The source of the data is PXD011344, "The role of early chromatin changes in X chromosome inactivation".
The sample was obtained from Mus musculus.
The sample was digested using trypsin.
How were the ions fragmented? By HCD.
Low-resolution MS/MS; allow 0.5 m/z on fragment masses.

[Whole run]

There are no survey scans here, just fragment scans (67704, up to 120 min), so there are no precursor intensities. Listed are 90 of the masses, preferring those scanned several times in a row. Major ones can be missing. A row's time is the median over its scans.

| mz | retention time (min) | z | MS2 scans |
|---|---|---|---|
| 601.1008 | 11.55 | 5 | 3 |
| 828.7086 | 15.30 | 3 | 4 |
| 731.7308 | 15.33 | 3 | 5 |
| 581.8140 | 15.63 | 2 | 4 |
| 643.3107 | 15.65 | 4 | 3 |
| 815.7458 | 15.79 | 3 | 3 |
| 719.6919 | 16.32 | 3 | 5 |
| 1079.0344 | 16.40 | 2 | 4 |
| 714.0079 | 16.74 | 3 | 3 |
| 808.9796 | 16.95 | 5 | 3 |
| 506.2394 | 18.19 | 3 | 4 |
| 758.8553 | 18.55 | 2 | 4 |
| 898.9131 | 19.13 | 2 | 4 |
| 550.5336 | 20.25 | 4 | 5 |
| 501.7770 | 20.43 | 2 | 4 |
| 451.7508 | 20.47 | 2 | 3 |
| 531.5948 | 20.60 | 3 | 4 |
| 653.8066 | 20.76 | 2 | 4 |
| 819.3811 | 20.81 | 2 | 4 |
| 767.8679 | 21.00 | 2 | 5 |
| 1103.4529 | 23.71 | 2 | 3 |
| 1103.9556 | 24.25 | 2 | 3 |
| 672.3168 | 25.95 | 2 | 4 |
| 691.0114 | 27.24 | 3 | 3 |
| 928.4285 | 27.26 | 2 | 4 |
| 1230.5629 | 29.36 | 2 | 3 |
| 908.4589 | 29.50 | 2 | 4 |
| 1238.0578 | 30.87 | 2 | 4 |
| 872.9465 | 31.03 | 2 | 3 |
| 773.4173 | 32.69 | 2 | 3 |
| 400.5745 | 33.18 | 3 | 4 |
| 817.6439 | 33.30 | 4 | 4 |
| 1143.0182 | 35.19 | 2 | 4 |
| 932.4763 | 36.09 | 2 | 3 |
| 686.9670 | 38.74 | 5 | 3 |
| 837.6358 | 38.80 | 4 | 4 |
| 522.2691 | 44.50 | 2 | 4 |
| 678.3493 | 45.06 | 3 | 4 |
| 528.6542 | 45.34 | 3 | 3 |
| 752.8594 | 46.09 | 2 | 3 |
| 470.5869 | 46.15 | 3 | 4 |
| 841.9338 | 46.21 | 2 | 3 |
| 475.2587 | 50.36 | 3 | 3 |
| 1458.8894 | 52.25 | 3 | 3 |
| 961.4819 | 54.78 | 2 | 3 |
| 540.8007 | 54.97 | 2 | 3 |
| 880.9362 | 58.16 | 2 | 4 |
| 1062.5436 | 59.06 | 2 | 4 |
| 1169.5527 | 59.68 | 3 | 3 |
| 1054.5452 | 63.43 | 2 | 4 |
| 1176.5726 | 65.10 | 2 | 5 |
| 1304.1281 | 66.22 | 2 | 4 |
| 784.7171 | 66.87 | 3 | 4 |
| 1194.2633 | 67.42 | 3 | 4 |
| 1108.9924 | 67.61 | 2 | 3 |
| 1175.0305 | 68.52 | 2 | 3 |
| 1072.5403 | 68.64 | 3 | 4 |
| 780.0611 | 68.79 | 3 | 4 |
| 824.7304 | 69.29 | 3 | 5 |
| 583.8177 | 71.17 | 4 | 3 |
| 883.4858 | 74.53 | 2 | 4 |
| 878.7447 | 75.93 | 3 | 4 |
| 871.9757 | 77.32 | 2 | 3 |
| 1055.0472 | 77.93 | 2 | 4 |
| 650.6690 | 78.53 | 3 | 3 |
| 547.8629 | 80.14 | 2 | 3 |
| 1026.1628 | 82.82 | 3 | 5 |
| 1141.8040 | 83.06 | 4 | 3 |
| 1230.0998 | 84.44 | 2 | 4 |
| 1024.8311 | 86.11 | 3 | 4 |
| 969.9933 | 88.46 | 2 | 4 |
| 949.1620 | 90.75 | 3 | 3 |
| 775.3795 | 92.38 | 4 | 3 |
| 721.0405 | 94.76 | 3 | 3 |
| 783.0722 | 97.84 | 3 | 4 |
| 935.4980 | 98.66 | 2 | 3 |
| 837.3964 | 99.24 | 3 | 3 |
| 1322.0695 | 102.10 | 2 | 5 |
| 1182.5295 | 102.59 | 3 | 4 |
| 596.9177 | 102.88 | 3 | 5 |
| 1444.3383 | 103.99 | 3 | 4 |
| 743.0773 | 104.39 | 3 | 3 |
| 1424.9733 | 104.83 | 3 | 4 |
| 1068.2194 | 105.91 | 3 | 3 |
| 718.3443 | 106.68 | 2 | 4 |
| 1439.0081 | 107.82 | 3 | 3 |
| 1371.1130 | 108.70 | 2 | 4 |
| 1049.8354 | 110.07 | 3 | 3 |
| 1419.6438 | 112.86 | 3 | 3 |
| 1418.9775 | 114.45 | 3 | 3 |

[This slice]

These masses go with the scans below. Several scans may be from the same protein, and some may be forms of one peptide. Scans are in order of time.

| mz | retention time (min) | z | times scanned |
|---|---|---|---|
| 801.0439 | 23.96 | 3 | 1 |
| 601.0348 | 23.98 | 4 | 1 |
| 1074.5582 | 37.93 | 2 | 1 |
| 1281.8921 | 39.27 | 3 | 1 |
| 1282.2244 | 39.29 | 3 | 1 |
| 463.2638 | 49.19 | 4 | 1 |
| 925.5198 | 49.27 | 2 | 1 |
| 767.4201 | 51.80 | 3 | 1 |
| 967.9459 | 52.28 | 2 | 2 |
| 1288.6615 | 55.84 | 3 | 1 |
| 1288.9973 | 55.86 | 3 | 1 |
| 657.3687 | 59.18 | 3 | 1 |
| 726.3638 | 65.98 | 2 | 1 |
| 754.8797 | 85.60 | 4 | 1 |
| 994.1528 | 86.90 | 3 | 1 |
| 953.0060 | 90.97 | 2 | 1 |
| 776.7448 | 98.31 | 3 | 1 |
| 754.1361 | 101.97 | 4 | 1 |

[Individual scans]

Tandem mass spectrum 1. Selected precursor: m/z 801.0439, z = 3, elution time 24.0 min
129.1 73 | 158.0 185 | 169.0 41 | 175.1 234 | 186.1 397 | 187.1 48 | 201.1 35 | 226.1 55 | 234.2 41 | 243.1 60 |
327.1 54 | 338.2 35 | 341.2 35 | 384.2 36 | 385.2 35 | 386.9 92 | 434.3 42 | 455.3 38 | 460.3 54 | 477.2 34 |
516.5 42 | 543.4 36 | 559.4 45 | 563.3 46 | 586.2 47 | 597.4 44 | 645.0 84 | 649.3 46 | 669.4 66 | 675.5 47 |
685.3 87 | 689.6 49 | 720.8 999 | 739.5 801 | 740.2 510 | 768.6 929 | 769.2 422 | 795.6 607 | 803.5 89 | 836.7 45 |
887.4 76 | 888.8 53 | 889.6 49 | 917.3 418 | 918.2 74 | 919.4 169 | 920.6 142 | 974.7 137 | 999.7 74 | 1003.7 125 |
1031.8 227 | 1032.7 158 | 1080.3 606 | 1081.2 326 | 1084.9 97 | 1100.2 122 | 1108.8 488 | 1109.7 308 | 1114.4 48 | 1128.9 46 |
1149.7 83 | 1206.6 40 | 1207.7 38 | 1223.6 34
Interpretation: NAGPGGDGGNRGGKGDDFPWWKR (very strong)
Matched peaks:
m/z 158.0: a2 or y1-NH3
m/z 169.0: b2-NH3
m/z 175.1: y1
m/z 186.1: b2
m/z 226.1: b3-NH3
m/z 243.1: b3
m/z 338.2: y4^2
m/z 386.9: y5^2
m/z 460.3: y6^2
m/z 477.2: b11^2
m/z 720.8: y20^3
m/z 739.5: y21^3
m/z 917.3: y16^2
m/z 919.4: y6
m/z 974.7: y17^2
m/z 1031.8: y19^2
m/z 1080.3: y20^2
m/z 1108.8: y21^2
m/z 1149.7: y8
m/z 1206.6: y9
m/z 1207.7: y9+i

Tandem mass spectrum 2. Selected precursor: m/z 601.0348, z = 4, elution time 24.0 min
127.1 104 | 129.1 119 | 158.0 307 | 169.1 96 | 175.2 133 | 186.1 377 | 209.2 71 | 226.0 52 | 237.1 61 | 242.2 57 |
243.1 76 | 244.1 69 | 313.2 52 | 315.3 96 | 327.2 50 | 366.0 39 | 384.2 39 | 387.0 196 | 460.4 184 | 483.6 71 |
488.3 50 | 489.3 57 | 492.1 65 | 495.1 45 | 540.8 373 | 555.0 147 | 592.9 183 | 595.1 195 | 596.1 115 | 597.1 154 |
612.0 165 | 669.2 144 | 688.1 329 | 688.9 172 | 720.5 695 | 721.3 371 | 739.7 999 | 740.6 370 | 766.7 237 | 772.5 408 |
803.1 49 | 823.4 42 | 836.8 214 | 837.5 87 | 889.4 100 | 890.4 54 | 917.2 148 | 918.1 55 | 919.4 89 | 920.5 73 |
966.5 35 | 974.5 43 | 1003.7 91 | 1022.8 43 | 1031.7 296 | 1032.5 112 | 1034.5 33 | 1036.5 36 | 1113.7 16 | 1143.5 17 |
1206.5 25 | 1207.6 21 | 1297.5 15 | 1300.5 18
The same neutral mass as scan 1, at another charge and at about the same time. The peaks in common include scan 1's y6, y6^2, y9, y16^2, y17^2, y19^2, y20^3 and y21^3.
Interpretation: NAGPGGDGGNRGGKGDDFPWWKR (very strong)
Matched peaks:
m/z 158.0: a2
m/z 169.1: b2-NH3
m/z 175.2: y1
m/z 186.1: b2
m/z 226.0: b3-NH3
m/z 243.1: b3
m/z 387.0: y5^2
m/z 460.4: y6^2
m/z 489.3: y3
m/z 592.9: y15^3
m/z 612.0: y16^3
m/z 669.2: y18^3
m/z 688.1: y19^3
m/z 720.5: y20^3
m/z 739.7: y21^3
m/z 772.5: y5
m/z 803.1: y13^2
m/z 917.2: y16^2
m/z 919.4: y6
m/z 974.5: y17^2
m/z 1031.7: y19^2
m/z 1034.5: y7
m/z 1206.5: y9
m/z 1207.6: y9+i

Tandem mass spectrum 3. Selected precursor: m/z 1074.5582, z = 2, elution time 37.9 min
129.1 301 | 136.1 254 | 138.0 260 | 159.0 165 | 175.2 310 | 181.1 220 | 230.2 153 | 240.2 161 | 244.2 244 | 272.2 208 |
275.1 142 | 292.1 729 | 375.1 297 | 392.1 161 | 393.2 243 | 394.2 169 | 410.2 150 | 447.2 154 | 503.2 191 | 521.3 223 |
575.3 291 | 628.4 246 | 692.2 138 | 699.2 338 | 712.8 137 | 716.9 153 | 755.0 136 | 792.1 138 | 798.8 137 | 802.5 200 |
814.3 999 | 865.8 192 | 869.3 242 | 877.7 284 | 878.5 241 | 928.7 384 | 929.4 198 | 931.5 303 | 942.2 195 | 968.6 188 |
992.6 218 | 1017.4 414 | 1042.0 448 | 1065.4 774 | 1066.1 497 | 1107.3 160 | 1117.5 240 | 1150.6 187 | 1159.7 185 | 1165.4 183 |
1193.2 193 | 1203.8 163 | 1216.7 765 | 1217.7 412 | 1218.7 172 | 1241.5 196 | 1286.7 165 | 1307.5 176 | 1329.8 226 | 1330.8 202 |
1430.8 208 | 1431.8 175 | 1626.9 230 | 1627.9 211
Interpretation: no confident match

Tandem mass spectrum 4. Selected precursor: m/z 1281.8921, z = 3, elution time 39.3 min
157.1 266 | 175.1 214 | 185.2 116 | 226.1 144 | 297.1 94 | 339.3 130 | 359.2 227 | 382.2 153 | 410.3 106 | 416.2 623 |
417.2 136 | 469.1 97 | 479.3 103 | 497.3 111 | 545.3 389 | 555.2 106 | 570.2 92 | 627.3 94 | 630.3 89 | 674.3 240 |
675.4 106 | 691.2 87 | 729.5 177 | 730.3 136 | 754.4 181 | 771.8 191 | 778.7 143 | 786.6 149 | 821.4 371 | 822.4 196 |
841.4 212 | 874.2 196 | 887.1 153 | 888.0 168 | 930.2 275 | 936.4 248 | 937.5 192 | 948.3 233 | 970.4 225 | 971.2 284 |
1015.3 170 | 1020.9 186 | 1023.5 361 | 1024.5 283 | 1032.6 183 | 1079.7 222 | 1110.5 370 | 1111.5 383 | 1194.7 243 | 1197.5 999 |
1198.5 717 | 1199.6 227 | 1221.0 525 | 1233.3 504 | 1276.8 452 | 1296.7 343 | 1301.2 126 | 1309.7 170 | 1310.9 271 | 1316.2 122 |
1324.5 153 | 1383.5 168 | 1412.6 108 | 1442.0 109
Interpretation: ALGPASEQSENEKDDASQVSSTSNDVSSSDFEEGPSR (very strong)
Matched peaks:
m/z 157.1: a2 or y1-H2O
m/z 175.1: y1
m/z 185.2: b2
m/z 339.3: b4
m/z 359.2: y3
m/z 410.3: b5
m/z 416.2: y4
m/z 417.2: y4+i
m/z 479.3: b6-H2O
m/z 497.3: b6
m/z 545.3: y5
m/z 674.3: y6
m/z 675.4: y6+i
m/z 754.4: b8
m/z 786.6: b15^2
m/z 821.4: y7
m/z 822.4: y7+i
m/z 841.4: b9
m/z 936.4: y8
m/z 1023.5: y9
m/z 1024.5: y9+i
m/z 1110.5: y10
m/z 1194.7: y23^2
m/z 1197.5: y11
m/z 1198.5: y11+i
m/z 1296.7: y12
m/z 1316.2: y25^2

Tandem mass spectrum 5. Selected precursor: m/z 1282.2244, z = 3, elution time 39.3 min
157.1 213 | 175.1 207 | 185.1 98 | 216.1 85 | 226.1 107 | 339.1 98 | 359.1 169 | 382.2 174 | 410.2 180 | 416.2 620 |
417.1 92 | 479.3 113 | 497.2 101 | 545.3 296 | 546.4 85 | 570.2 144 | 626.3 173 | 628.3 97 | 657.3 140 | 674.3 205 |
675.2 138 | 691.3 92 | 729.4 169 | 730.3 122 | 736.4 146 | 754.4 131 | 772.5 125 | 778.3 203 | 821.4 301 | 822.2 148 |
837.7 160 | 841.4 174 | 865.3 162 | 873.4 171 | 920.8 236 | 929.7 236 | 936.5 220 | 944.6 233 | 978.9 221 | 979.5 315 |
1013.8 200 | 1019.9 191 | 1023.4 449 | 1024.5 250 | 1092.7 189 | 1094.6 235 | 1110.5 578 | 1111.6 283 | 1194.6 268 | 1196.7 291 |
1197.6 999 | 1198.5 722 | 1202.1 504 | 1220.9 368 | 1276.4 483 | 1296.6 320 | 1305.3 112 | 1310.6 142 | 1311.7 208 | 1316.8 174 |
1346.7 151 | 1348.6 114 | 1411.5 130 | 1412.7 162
Interpretation: ALGPASEQSENEKDDASQVSSTSNDVSSSDFEEGPSR with an M+1 precursor (strong)
Matched peaks:
m/z 157.1: a2 or y1-H2O
m/z 175.1: y1
m/z 185.1: b2
m/z 339.1: b4
m/z 359.1: y3
m/z 382.2: a5
m/z 410.2: b5
m/z 416.2: y4
m/z 417.1: y4+i
m/z 479.3: b6-H2O
m/z 497.2: b6
m/z 545.3: y5
m/z 546.4: y5+i
m/z 626.3: b7
m/z 657.3: y6-NH3
m/z 674.3: y6
m/z 736.4: b8-H2O
m/z 754.4: b8
m/z 821.4: y7
m/z 822.2: y7+i
m/z 841.4: b9
m/z 865.3: b17^2
m/z 929.7: b18^2
m/z 936.5: y8
m/z 944.6: y18^2
m/z 978.9: b19^2
m/z 1023.4: y9
m/z 1024.5: y9+i
m/z 1110.5: y10
m/z 1111.6: y10+i
m/z 1194.6: y23^2
m/z 1197.6: y11
m/z 1198.5: y11+i
m/z 1220.9: y35^3
m/z 1296.6: y12
m/z 1411.5: y13 or b28^2

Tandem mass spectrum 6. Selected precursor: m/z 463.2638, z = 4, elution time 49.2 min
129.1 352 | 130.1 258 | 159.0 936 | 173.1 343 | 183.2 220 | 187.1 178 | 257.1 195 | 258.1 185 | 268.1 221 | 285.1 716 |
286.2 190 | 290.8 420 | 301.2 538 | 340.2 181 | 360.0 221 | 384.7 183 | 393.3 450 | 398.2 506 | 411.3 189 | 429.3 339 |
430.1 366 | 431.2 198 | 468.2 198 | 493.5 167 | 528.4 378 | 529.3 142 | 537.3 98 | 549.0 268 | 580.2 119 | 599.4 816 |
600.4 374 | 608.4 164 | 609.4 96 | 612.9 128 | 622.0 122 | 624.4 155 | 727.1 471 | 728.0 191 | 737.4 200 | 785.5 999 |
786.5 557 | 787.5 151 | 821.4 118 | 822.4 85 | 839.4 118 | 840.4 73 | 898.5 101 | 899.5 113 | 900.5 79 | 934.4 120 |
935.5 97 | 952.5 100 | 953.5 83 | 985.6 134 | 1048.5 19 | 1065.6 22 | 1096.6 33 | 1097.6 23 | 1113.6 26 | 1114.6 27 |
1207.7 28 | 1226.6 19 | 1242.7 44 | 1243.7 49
Interpretation: LFHPLEQSIWAVKGPK (very strong)
Matched peaks:
m/z 129.1: y1-H2O
m/z 159.0: W immonium
m/z 301.2: y3
m/z 393.3: y7^2
m/z 398.2: b3
m/z 411.3: y4-H2O
m/z 429.3: y4
m/z 493.5: y9^2
m/z 528.4: y5
m/z 529.3: y5+i
m/z 599.4: y6
m/z 600.4: y6+i
m/z 608.4: b5
m/z 612.9: y11-H2O^2
m/z 622.0: y11^2
m/z 727.1: y13^2
m/z 737.4: b6
m/z 785.5: y7
m/z 786.5: y7+i
m/z 898.5: y8
m/z 952.5: b8
m/z 985.6: y9
m/z 1048.5: b9-NH3
m/z 1065.6: b9
m/z 1096.6: y10-NH3
m/z 1097.6: y10-NH3+i
m/z 1113.6: y10
m/z 1242.7: y11

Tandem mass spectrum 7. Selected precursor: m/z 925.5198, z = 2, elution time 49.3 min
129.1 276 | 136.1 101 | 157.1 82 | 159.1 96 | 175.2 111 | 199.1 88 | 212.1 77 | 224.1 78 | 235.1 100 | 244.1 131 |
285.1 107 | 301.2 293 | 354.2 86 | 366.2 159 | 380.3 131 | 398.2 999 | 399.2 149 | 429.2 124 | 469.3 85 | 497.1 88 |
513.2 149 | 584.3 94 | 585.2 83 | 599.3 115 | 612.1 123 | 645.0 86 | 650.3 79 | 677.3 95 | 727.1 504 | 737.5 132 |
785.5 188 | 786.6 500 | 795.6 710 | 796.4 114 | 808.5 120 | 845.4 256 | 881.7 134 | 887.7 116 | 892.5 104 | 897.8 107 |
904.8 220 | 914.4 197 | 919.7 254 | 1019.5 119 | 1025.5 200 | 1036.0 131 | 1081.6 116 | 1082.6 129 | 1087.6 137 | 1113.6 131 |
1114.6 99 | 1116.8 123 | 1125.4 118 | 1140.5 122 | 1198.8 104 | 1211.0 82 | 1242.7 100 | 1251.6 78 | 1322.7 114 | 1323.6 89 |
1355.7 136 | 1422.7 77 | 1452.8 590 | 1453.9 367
The same neutral mass as scan 6, at another charge and at about the same time. Recurring here: that scan's b6, y3, y4, y6, y7, y10, y11 and y13^2.
Interpretation: LFHPLEQSIWAVKGPK (very strong)
Matched peaks:
m/z 129.1: y1-H2O
m/z 159.1: W immonium
m/z 244.1: y2
m/z 301.2: y3
m/z 380.3: b3-H2O
m/z 398.2: b3
m/z 399.2: b3+i
m/z 429.2: y4
m/z 599.3: y6
m/z 727.1: y13^2
m/z 737.5: b6
m/z 785.5: y7
m/z 786.6: y14-H2O^2
m/z 795.6: y14^2
m/z 1113.6: y10
m/z 1114.6: y10+i
m/z 1242.7: y11
m/z 1251.6: b10
m/z 1322.7: b11
m/z 1323.6: b11+i
m/z 1355.7: y12
m/z 1452.8: y13
m/z 1453.9: y13+i

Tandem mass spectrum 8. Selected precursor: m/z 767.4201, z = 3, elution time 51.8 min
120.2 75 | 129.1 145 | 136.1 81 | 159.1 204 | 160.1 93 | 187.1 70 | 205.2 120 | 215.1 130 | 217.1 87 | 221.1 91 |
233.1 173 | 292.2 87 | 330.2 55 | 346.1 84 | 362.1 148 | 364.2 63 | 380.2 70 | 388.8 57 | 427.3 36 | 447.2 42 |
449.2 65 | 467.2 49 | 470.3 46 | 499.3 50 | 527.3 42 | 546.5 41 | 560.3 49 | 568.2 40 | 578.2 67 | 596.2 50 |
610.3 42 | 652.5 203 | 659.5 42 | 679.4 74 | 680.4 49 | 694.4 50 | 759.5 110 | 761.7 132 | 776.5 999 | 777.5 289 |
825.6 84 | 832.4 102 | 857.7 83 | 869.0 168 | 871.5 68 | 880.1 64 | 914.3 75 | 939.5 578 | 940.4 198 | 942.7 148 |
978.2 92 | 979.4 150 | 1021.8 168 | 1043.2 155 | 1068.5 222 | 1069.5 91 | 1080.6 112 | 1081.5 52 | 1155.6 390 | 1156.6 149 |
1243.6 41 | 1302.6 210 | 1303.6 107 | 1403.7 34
Interpretation: SKEELSQAEKDLAVLQDKLR (strong)
Matched peaks:
m/z 330.2: y5^2
m/z 659.5: y5
m/z 761.7: prec-H2O^3
m/z 857.7: y15^2
m/z 871.5: y7
m/z 914.3: y16^2
m/z 942.7: y8
m/z 1043.2: y18^2

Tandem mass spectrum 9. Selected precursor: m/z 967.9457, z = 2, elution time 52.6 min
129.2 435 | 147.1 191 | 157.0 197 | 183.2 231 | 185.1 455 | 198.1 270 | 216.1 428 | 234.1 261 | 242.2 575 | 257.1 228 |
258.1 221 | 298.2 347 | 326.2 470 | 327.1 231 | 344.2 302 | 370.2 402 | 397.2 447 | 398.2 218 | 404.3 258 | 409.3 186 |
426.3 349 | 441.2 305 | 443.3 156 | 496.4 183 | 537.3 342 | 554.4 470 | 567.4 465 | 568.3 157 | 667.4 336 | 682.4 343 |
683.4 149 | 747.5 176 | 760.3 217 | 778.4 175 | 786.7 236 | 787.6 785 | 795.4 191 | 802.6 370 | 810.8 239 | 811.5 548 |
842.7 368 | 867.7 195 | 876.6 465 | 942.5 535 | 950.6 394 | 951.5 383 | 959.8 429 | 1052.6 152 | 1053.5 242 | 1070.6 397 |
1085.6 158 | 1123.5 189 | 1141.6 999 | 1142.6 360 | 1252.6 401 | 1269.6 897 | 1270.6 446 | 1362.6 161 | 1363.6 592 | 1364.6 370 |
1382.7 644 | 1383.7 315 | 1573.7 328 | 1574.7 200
Interpretation: none found

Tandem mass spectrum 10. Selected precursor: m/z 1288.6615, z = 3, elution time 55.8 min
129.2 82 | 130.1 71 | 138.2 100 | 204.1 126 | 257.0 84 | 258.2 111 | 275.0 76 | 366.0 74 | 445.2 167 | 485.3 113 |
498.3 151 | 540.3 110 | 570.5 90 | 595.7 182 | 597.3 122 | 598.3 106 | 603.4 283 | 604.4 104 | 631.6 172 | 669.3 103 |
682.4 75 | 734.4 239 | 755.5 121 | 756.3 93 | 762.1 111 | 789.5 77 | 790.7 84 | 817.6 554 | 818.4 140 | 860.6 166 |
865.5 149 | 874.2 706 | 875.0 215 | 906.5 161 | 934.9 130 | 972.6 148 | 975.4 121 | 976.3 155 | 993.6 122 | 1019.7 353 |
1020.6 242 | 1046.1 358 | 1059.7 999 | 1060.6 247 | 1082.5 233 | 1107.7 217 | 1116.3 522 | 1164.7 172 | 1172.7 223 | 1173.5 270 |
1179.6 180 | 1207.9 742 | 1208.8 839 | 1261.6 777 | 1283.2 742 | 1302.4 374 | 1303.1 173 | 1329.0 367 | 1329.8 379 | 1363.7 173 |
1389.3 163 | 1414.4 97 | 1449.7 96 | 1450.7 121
Interpretation: ILRDVHTALSTPGSGQLPGTNDLASTPGSGSSSVSAGLQK (very strong)
Matched peaks:
m/z 129.2: y1-H2O
m/z 138.2: y2^2
m/z 258.2: y2-NH3
m/z 275.0: y2
m/z 445.2: y4
m/z 498.3: b4
m/z 597.3: b5
m/z 603.4: y6
m/z 631.6: y14^2
m/z 734.4: b6
m/z 789.5: y8
m/z 817.6: b16^2 or y18^2
m/z 874.2: b17^2
m/z 906.5: b8
m/z 1019.7: b9
m/z 1059.7: y23^2
m/z 1107.7: y12
m/z 1116.3: y24^2 or b22^2
m/z 1164.7: y13
m/z 1172.7: b23^2
m/z 1207.9: b11
m/z 1208.8: y26^2
m/z 1261.6: y14
m/z 1302.4: b26^2
m/z 1329.0: y29^2
m/z 1449.7: y16

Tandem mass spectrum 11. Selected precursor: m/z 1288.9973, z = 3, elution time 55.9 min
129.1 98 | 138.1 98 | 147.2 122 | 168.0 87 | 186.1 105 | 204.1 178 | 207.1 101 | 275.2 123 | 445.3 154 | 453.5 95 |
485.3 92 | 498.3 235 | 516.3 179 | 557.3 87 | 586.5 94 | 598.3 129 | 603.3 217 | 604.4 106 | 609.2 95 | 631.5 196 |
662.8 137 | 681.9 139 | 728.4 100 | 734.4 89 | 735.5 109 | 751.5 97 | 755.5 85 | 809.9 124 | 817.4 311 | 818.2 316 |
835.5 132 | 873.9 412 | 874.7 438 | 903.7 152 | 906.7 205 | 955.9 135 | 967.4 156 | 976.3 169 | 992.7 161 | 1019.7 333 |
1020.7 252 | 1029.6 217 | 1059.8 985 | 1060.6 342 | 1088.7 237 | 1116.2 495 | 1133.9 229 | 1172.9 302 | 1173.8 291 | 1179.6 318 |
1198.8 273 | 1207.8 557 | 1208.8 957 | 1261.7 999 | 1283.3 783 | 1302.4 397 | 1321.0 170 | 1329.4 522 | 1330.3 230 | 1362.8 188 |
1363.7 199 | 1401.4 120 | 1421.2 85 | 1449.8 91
Interpretation: ILRDVHTALSTPGSGQLPGTNDLASTPGSGSSSVSAGLQK with an M+1 precursor (weak)
Matched peaks:
m/z 129.1: y1-H2O
m/z 138.1: y2^2
m/z 147.2: y1
m/z 275.2: y2
m/z 445.3: y4
m/z 498.3: b4
m/z 516.3: y5
m/z 603.3: y6
m/z 631.5: y14^2
m/z 734.4: b6
m/z 835.5: b7
m/z 873.9: b17^2
m/z 906.7: b8
m/z 992.7: b20-H2O^2
m/z 1019.7: b9
m/z 1059.8: y23^2
m/z 1088.7: b10-H2O
m/z 1116.2: y24^2 or b22^2
m/z 1172.9: b23^2
m/z 1207.8: b11
m/z 1208.8: y26^2
m/z 1261.7: y14
m/z 1302.4: b26^2
m/z 1329.4: y29^2
m/z 1362.8: y15
m/z 1363.7: y15+i
m/z 1449.8: y16

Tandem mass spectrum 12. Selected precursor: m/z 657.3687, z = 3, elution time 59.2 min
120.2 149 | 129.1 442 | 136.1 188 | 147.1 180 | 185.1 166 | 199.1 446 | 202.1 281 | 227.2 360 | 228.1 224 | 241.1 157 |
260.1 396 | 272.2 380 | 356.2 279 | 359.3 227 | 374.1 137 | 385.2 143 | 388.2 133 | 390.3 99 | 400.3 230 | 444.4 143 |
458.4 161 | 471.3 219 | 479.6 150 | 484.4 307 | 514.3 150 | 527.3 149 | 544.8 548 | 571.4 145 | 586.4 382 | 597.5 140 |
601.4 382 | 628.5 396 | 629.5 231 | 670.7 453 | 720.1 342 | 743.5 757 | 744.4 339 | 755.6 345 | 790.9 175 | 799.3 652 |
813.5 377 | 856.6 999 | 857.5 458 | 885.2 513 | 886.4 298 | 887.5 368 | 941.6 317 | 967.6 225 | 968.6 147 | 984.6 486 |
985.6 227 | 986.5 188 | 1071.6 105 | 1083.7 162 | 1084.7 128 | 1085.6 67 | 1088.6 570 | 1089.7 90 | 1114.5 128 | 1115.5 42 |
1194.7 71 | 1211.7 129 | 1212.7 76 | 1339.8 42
Interpretation: GGSGDSAVKQVQIDGLVVLK (very strong)
Matched peaks:
m/z 129.1: y1-H2O
m/z 147.1: y1
m/z 202.1: b3
m/z 241.1: b4-H2O
m/z 260.1: y2
m/z 356.2: b5-H2O
m/z 359.3: y3
m/z 374.1: b5
m/z 444.4: b10^2
m/z 458.4: y4
m/z 571.4: y5
m/z 597.5: y11-H2O^2
m/z 628.5: y6
m/z 670.7: y12^2
m/z 720.1: y13^2
m/z 743.5: y7
m/z 744.4: y7+i
m/z 755.6: y14^2
m/z 799.3: y15^2
m/z 856.6: y8
m/z 857.5: y8+i
m/z 885.2: y17^2
m/z 887.5: b10
m/z 967.6: y9-NH3
m/z 968.6: y9-NH3+i
m/z 984.6: y9
m/z 985.6: y9+i
m/z 1083.7: y10
m/z 1084.7: y10+i
m/z 1114.5: b12
m/z 1115.5: b12+i
m/z 1194.7: y11-NH3
m/z 1211.7: y11
m/z 1212.7: y11+i
m/z 1339.8: y12

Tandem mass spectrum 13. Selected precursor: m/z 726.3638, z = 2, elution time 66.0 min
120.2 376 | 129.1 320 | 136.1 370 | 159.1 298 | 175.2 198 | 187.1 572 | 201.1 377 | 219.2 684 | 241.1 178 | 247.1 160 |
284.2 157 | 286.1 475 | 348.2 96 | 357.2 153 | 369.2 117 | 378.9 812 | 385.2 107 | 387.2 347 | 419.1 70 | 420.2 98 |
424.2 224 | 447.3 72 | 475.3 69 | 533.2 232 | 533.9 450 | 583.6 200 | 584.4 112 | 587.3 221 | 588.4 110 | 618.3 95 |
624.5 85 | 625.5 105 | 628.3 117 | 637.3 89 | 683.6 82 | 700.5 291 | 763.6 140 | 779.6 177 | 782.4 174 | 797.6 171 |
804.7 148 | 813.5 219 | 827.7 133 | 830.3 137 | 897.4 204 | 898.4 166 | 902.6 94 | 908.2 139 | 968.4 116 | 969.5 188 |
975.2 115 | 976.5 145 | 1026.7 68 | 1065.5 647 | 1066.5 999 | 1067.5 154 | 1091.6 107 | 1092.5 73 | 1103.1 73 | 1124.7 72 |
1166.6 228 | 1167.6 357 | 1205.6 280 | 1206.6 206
Interpretation: FVNDYILYYGGK (strong)
Matched peaks:
m/z 129.1: y1-H2O
m/z 136.1: Y immonium
m/z 187.1: y2-NH3
m/z 219.2: a2
m/z 247.1: b2
m/z 424.2: y4
m/z 587.3: y5
m/z 588.4: y5+i
m/z 700.5: y6
m/z 813.5: y7
m/z 976.5: y8
m/z 1091.6: y9
m/z 1092.5: y9+i
m/z 1205.6: y10
m/z 1206.6: y10+i

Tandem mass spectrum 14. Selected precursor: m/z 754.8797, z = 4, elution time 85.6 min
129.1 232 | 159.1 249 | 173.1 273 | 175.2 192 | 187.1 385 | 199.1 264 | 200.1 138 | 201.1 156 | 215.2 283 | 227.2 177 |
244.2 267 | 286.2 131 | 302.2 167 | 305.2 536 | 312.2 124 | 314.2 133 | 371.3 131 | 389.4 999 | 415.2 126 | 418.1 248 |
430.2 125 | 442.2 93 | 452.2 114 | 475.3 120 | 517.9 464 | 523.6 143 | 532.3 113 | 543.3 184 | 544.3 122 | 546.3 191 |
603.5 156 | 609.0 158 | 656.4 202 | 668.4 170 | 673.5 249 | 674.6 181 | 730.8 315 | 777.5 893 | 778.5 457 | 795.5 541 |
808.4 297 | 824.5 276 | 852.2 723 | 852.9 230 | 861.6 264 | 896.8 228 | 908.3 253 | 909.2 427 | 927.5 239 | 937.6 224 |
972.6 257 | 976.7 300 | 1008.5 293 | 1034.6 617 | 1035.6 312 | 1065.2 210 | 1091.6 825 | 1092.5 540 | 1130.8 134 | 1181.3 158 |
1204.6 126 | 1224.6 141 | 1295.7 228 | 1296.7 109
Interpretation: TAAWLLTMNAQLLEDEGLGPDPPHRDR (very strong)
Matched peaks:
m/z 159.1: W immonium
m/z 173.1: b2
m/z 175.2: y1
m/z 244.2: b3
m/z 389.4: y6^2
m/z 430.2: b4
m/z 543.3: b5
m/z 609.0: y11^2
m/z 656.4: b6
m/z 673.5: y12^2
m/z 730.8: y13^2
m/z 777.5: y6
m/z 778.5: y6+i
m/z 795.5: y14^2
m/z 852.2: y15^2
m/z 908.3: y16^2
m/z 972.6: y17^2 or y26^3
m/z 1008.5: y18^2
m/z 1065.2: y19^2
m/z 1130.8: y20^2
m/z 1181.3: y21^2

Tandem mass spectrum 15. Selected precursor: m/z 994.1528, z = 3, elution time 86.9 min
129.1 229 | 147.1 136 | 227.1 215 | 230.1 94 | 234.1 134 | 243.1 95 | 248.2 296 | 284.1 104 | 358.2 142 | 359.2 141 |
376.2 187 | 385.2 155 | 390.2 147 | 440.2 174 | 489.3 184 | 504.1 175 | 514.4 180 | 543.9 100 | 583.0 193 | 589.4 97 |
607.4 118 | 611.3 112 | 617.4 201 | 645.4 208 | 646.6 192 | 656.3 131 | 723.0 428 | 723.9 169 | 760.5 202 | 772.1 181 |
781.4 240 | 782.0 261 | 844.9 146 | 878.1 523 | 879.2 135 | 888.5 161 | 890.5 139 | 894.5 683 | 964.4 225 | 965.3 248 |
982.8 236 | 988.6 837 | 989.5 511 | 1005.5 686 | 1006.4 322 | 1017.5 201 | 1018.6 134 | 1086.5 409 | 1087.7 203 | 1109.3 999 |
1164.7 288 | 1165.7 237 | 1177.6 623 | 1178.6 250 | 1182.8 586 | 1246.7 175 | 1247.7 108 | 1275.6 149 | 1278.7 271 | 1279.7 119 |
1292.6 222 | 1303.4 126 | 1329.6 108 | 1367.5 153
Interpretation: FSDTRPWDPLNDMIQFEKDGVIQTK (very strong)
Matched peaks:
m/z 129.1: y1-H2O
m/z 147.1: y1
m/z 230.1: y2-H2O
m/z 248.2: y2
m/z 358.2: y3-H2O
m/z 376.2: y3
m/z 489.3: y4
m/z 583.0: y10^2
m/z 607.4: b5
m/z 645.4: y6
m/z 723.0: b12^2
m/z 760.5: y7
m/z 844.9: b14^2
m/z 878.1: y22^3
m/z 888.5: y8
m/z 890.5: b7
m/z 988.6: y17^2
m/z 1005.5: b8
m/z 1006.4: b8+i
m/z 1017.5: y9
m/z 1018.6: y9+i
m/z 1164.7: y10
m/z 1165.7: y10+i
m/z 1246.7: b21^2
m/z 1275.6: y11-NH3
m/z 1292.6: y11
m/z 1303.4: b22^2
m/z 1329.6: b11

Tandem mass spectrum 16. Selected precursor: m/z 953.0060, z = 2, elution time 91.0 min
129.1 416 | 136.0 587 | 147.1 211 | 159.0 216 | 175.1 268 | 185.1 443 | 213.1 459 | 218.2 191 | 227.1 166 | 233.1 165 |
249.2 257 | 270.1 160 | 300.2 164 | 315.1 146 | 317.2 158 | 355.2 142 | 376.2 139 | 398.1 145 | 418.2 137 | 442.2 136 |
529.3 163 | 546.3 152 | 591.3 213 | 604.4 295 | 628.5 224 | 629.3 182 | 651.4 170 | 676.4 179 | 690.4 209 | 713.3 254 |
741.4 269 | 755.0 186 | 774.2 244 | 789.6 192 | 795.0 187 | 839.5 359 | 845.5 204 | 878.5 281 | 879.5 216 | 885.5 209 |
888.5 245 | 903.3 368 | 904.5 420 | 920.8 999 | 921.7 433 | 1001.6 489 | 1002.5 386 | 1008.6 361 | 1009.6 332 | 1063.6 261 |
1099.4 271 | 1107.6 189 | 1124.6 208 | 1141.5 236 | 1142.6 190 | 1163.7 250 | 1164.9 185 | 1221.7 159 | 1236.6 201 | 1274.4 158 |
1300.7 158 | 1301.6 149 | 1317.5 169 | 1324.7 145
Interpretation: no confident match

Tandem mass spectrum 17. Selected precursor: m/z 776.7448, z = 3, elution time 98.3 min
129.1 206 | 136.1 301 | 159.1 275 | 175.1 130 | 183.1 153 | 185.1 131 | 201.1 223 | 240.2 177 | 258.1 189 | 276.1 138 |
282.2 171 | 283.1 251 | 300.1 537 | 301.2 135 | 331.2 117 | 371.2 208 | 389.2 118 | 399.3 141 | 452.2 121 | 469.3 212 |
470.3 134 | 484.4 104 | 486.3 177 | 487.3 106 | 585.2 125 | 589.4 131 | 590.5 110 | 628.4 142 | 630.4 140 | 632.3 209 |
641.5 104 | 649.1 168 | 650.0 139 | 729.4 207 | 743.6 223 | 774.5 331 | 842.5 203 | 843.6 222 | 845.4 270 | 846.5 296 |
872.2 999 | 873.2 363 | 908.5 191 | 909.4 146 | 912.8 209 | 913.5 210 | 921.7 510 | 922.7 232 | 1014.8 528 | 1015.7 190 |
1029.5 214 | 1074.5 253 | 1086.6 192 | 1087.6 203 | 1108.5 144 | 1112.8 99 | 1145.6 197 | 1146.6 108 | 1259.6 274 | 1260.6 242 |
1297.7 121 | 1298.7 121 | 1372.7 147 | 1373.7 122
Interpretation: NGQWVGTVLLNACEIIERPSK with an M+1 precursor (very strong)
Matched peaks:
m/z 129.1: y1-H2O
m/z 159.1: W immonium
m/z 300.1: b3
m/z 331.2: y3
m/z 469.3: y4-H2O
m/z 486.3: y8^2 or b4
m/z 487.3: y4
m/z 585.2: b5
m/z 630.4: y11^2
m/z 729.4: y6
m/z 743.6: y13^2 or b14^2
m/z 842.5: y7
m/z 843.6: y15^2
m/z 872.2: y16^2
m/z 921.7: y17^2
m/z 1014.8: y18^2
m/z 1074.5: y9
m/z 1145.6: y10
m/z 1146.6: y10+i
m/z 1259.6: y11
m/z 1260.6: y11+i
m/z 1372.7: y12
m/z 1373.7: y12+i

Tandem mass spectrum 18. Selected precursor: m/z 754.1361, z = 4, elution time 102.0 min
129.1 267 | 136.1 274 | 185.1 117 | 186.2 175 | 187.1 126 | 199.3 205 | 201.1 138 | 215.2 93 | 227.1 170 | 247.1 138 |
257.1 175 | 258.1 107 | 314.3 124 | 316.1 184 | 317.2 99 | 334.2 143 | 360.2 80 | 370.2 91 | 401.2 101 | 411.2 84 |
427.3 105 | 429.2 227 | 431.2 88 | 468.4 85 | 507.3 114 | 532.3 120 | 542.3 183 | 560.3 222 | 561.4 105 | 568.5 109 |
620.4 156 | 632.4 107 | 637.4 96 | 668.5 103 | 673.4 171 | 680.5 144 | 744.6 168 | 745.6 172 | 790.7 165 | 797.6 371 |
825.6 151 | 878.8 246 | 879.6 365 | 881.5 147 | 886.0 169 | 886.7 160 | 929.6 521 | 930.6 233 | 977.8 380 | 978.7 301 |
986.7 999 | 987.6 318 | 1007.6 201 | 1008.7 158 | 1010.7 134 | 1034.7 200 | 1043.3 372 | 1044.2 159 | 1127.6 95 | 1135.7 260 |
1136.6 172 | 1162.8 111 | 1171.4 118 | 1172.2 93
Interpretation: MDSLLIAGQINTYCQNIKEFTAQNLGK (very strong)
Matched peaks:
m/z 129.1: y1-H2O
m/z 136.1: Y immonium
m/z 186.2: y2-H2O
m/z 247.1: b2
m/z 316.1: b3-H2O or y6^2
m/z 334.2: b3
m/z 429.2: b4-H2O
m/z 431.2: y4
m/z 532.3: y14^3 or a5
m/z 542.3: b5-H2O or y5-NH3
m/z 560.3: b5
m/z 561.4: b5+i
m/z 568.5: y10^2
m/z 673.4: b6
m/z 744.6: b7
m/z 797.6: y14^2
m/z 878.8: y8 or y15^2
m/z 929.6: b9 or y16^2
m/z 977.8: y17-H2O^2
m/z 986.7: y17^2
m/z 1007.6: y9
m/z 1008.7: y9+i
m/z 1043.3: y18^2
m/z 1135.7: y10 or y20^2
m/z 1171.4: y21^2

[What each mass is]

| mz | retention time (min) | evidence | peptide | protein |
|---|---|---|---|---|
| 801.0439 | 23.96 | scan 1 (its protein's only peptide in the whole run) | NAGPGGDGGNRGGKGDDFPWWKR | Afg3l1 (rests on one peptide) |
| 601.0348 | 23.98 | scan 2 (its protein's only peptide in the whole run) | NAGPGGDGGNRGGKGDDFPWWKR | Afg3l1 (rests on one peptide) |
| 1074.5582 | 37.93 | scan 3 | unknown | - |
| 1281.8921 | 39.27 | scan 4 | ALGPASEQSENEKDDASQVSSTSNDVSSSDFEEGPSR | Jarid2 |
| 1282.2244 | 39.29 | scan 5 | ALGPASEQSENEKDDASQVSSTSNDVSSSDFEEGPSR with an M+1 precursor | Jarid2 |
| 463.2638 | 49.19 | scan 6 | LFHPLEQSIWAVKGPK | Osbpl8 |
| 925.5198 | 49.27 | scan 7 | LFHPLEQSIWAVKGPK | Osbpl8 |
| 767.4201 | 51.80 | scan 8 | SKEELSQAEKDLAVLQDKLR | Dab2ip |
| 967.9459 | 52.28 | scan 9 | unknown | - |
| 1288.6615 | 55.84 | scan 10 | ILRDVHTALSTPGSGQLPGTNDLASTPGSGSSSVSAGLQK | Dab2ip |
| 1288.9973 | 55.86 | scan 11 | ILRDVHTALSTPGSGQLPGTNDLASTPGSGSSSVSAGLQK with an M+1 precursor (only a guess) | Dab2ip, if the peptide is right |
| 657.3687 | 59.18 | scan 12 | GGSGDSAVKQVQIDGLVVLK | Eif3h |
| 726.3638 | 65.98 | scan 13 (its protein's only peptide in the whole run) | FVNDYILYYGGK | Fra10ac1 (rests on one peptide) |
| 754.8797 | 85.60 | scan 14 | TAAWLLTMNAQLLEDEGLGPDPPHRDR | Dab2ip |
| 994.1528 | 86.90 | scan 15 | FSDTRPWDPLNDMIQFEKDGVIQTK | Osbpl8 |
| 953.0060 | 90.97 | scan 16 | unknown | - |
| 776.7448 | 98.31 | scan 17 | NGQWVGTVLLNACEIIERPSK with an M+1 precursor | Osbpl8 |
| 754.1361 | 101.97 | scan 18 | MDSLLIAGQINTYCQNIKEFTAQNLGK | Eif3h |

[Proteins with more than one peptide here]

- Scans 6, 7, 15 and 17: 3 peptides of Oxysterol-binding protein-related protein 8 (Osbpl8, B9EJ86). These scans cover residues 184-204, 212-227 and 745-769 of its 889 residues.
- Scans 8, 10 and 14: 3 peptides of Disabled homolog 2-interacting protein (Dab2ip, Q3UHC7). These scans cover residues 645-684, 1002-1028 and 1031-1050 of its 1189 residues. Scan 11 may belong here too.
- Scans 12 and 18: 2 peptides of Eukaryotic translation initiation factor 3 subunit H (Eif3h, Q91WK2). These scans cover residues 29-48 and 314-340 of its 352 residues.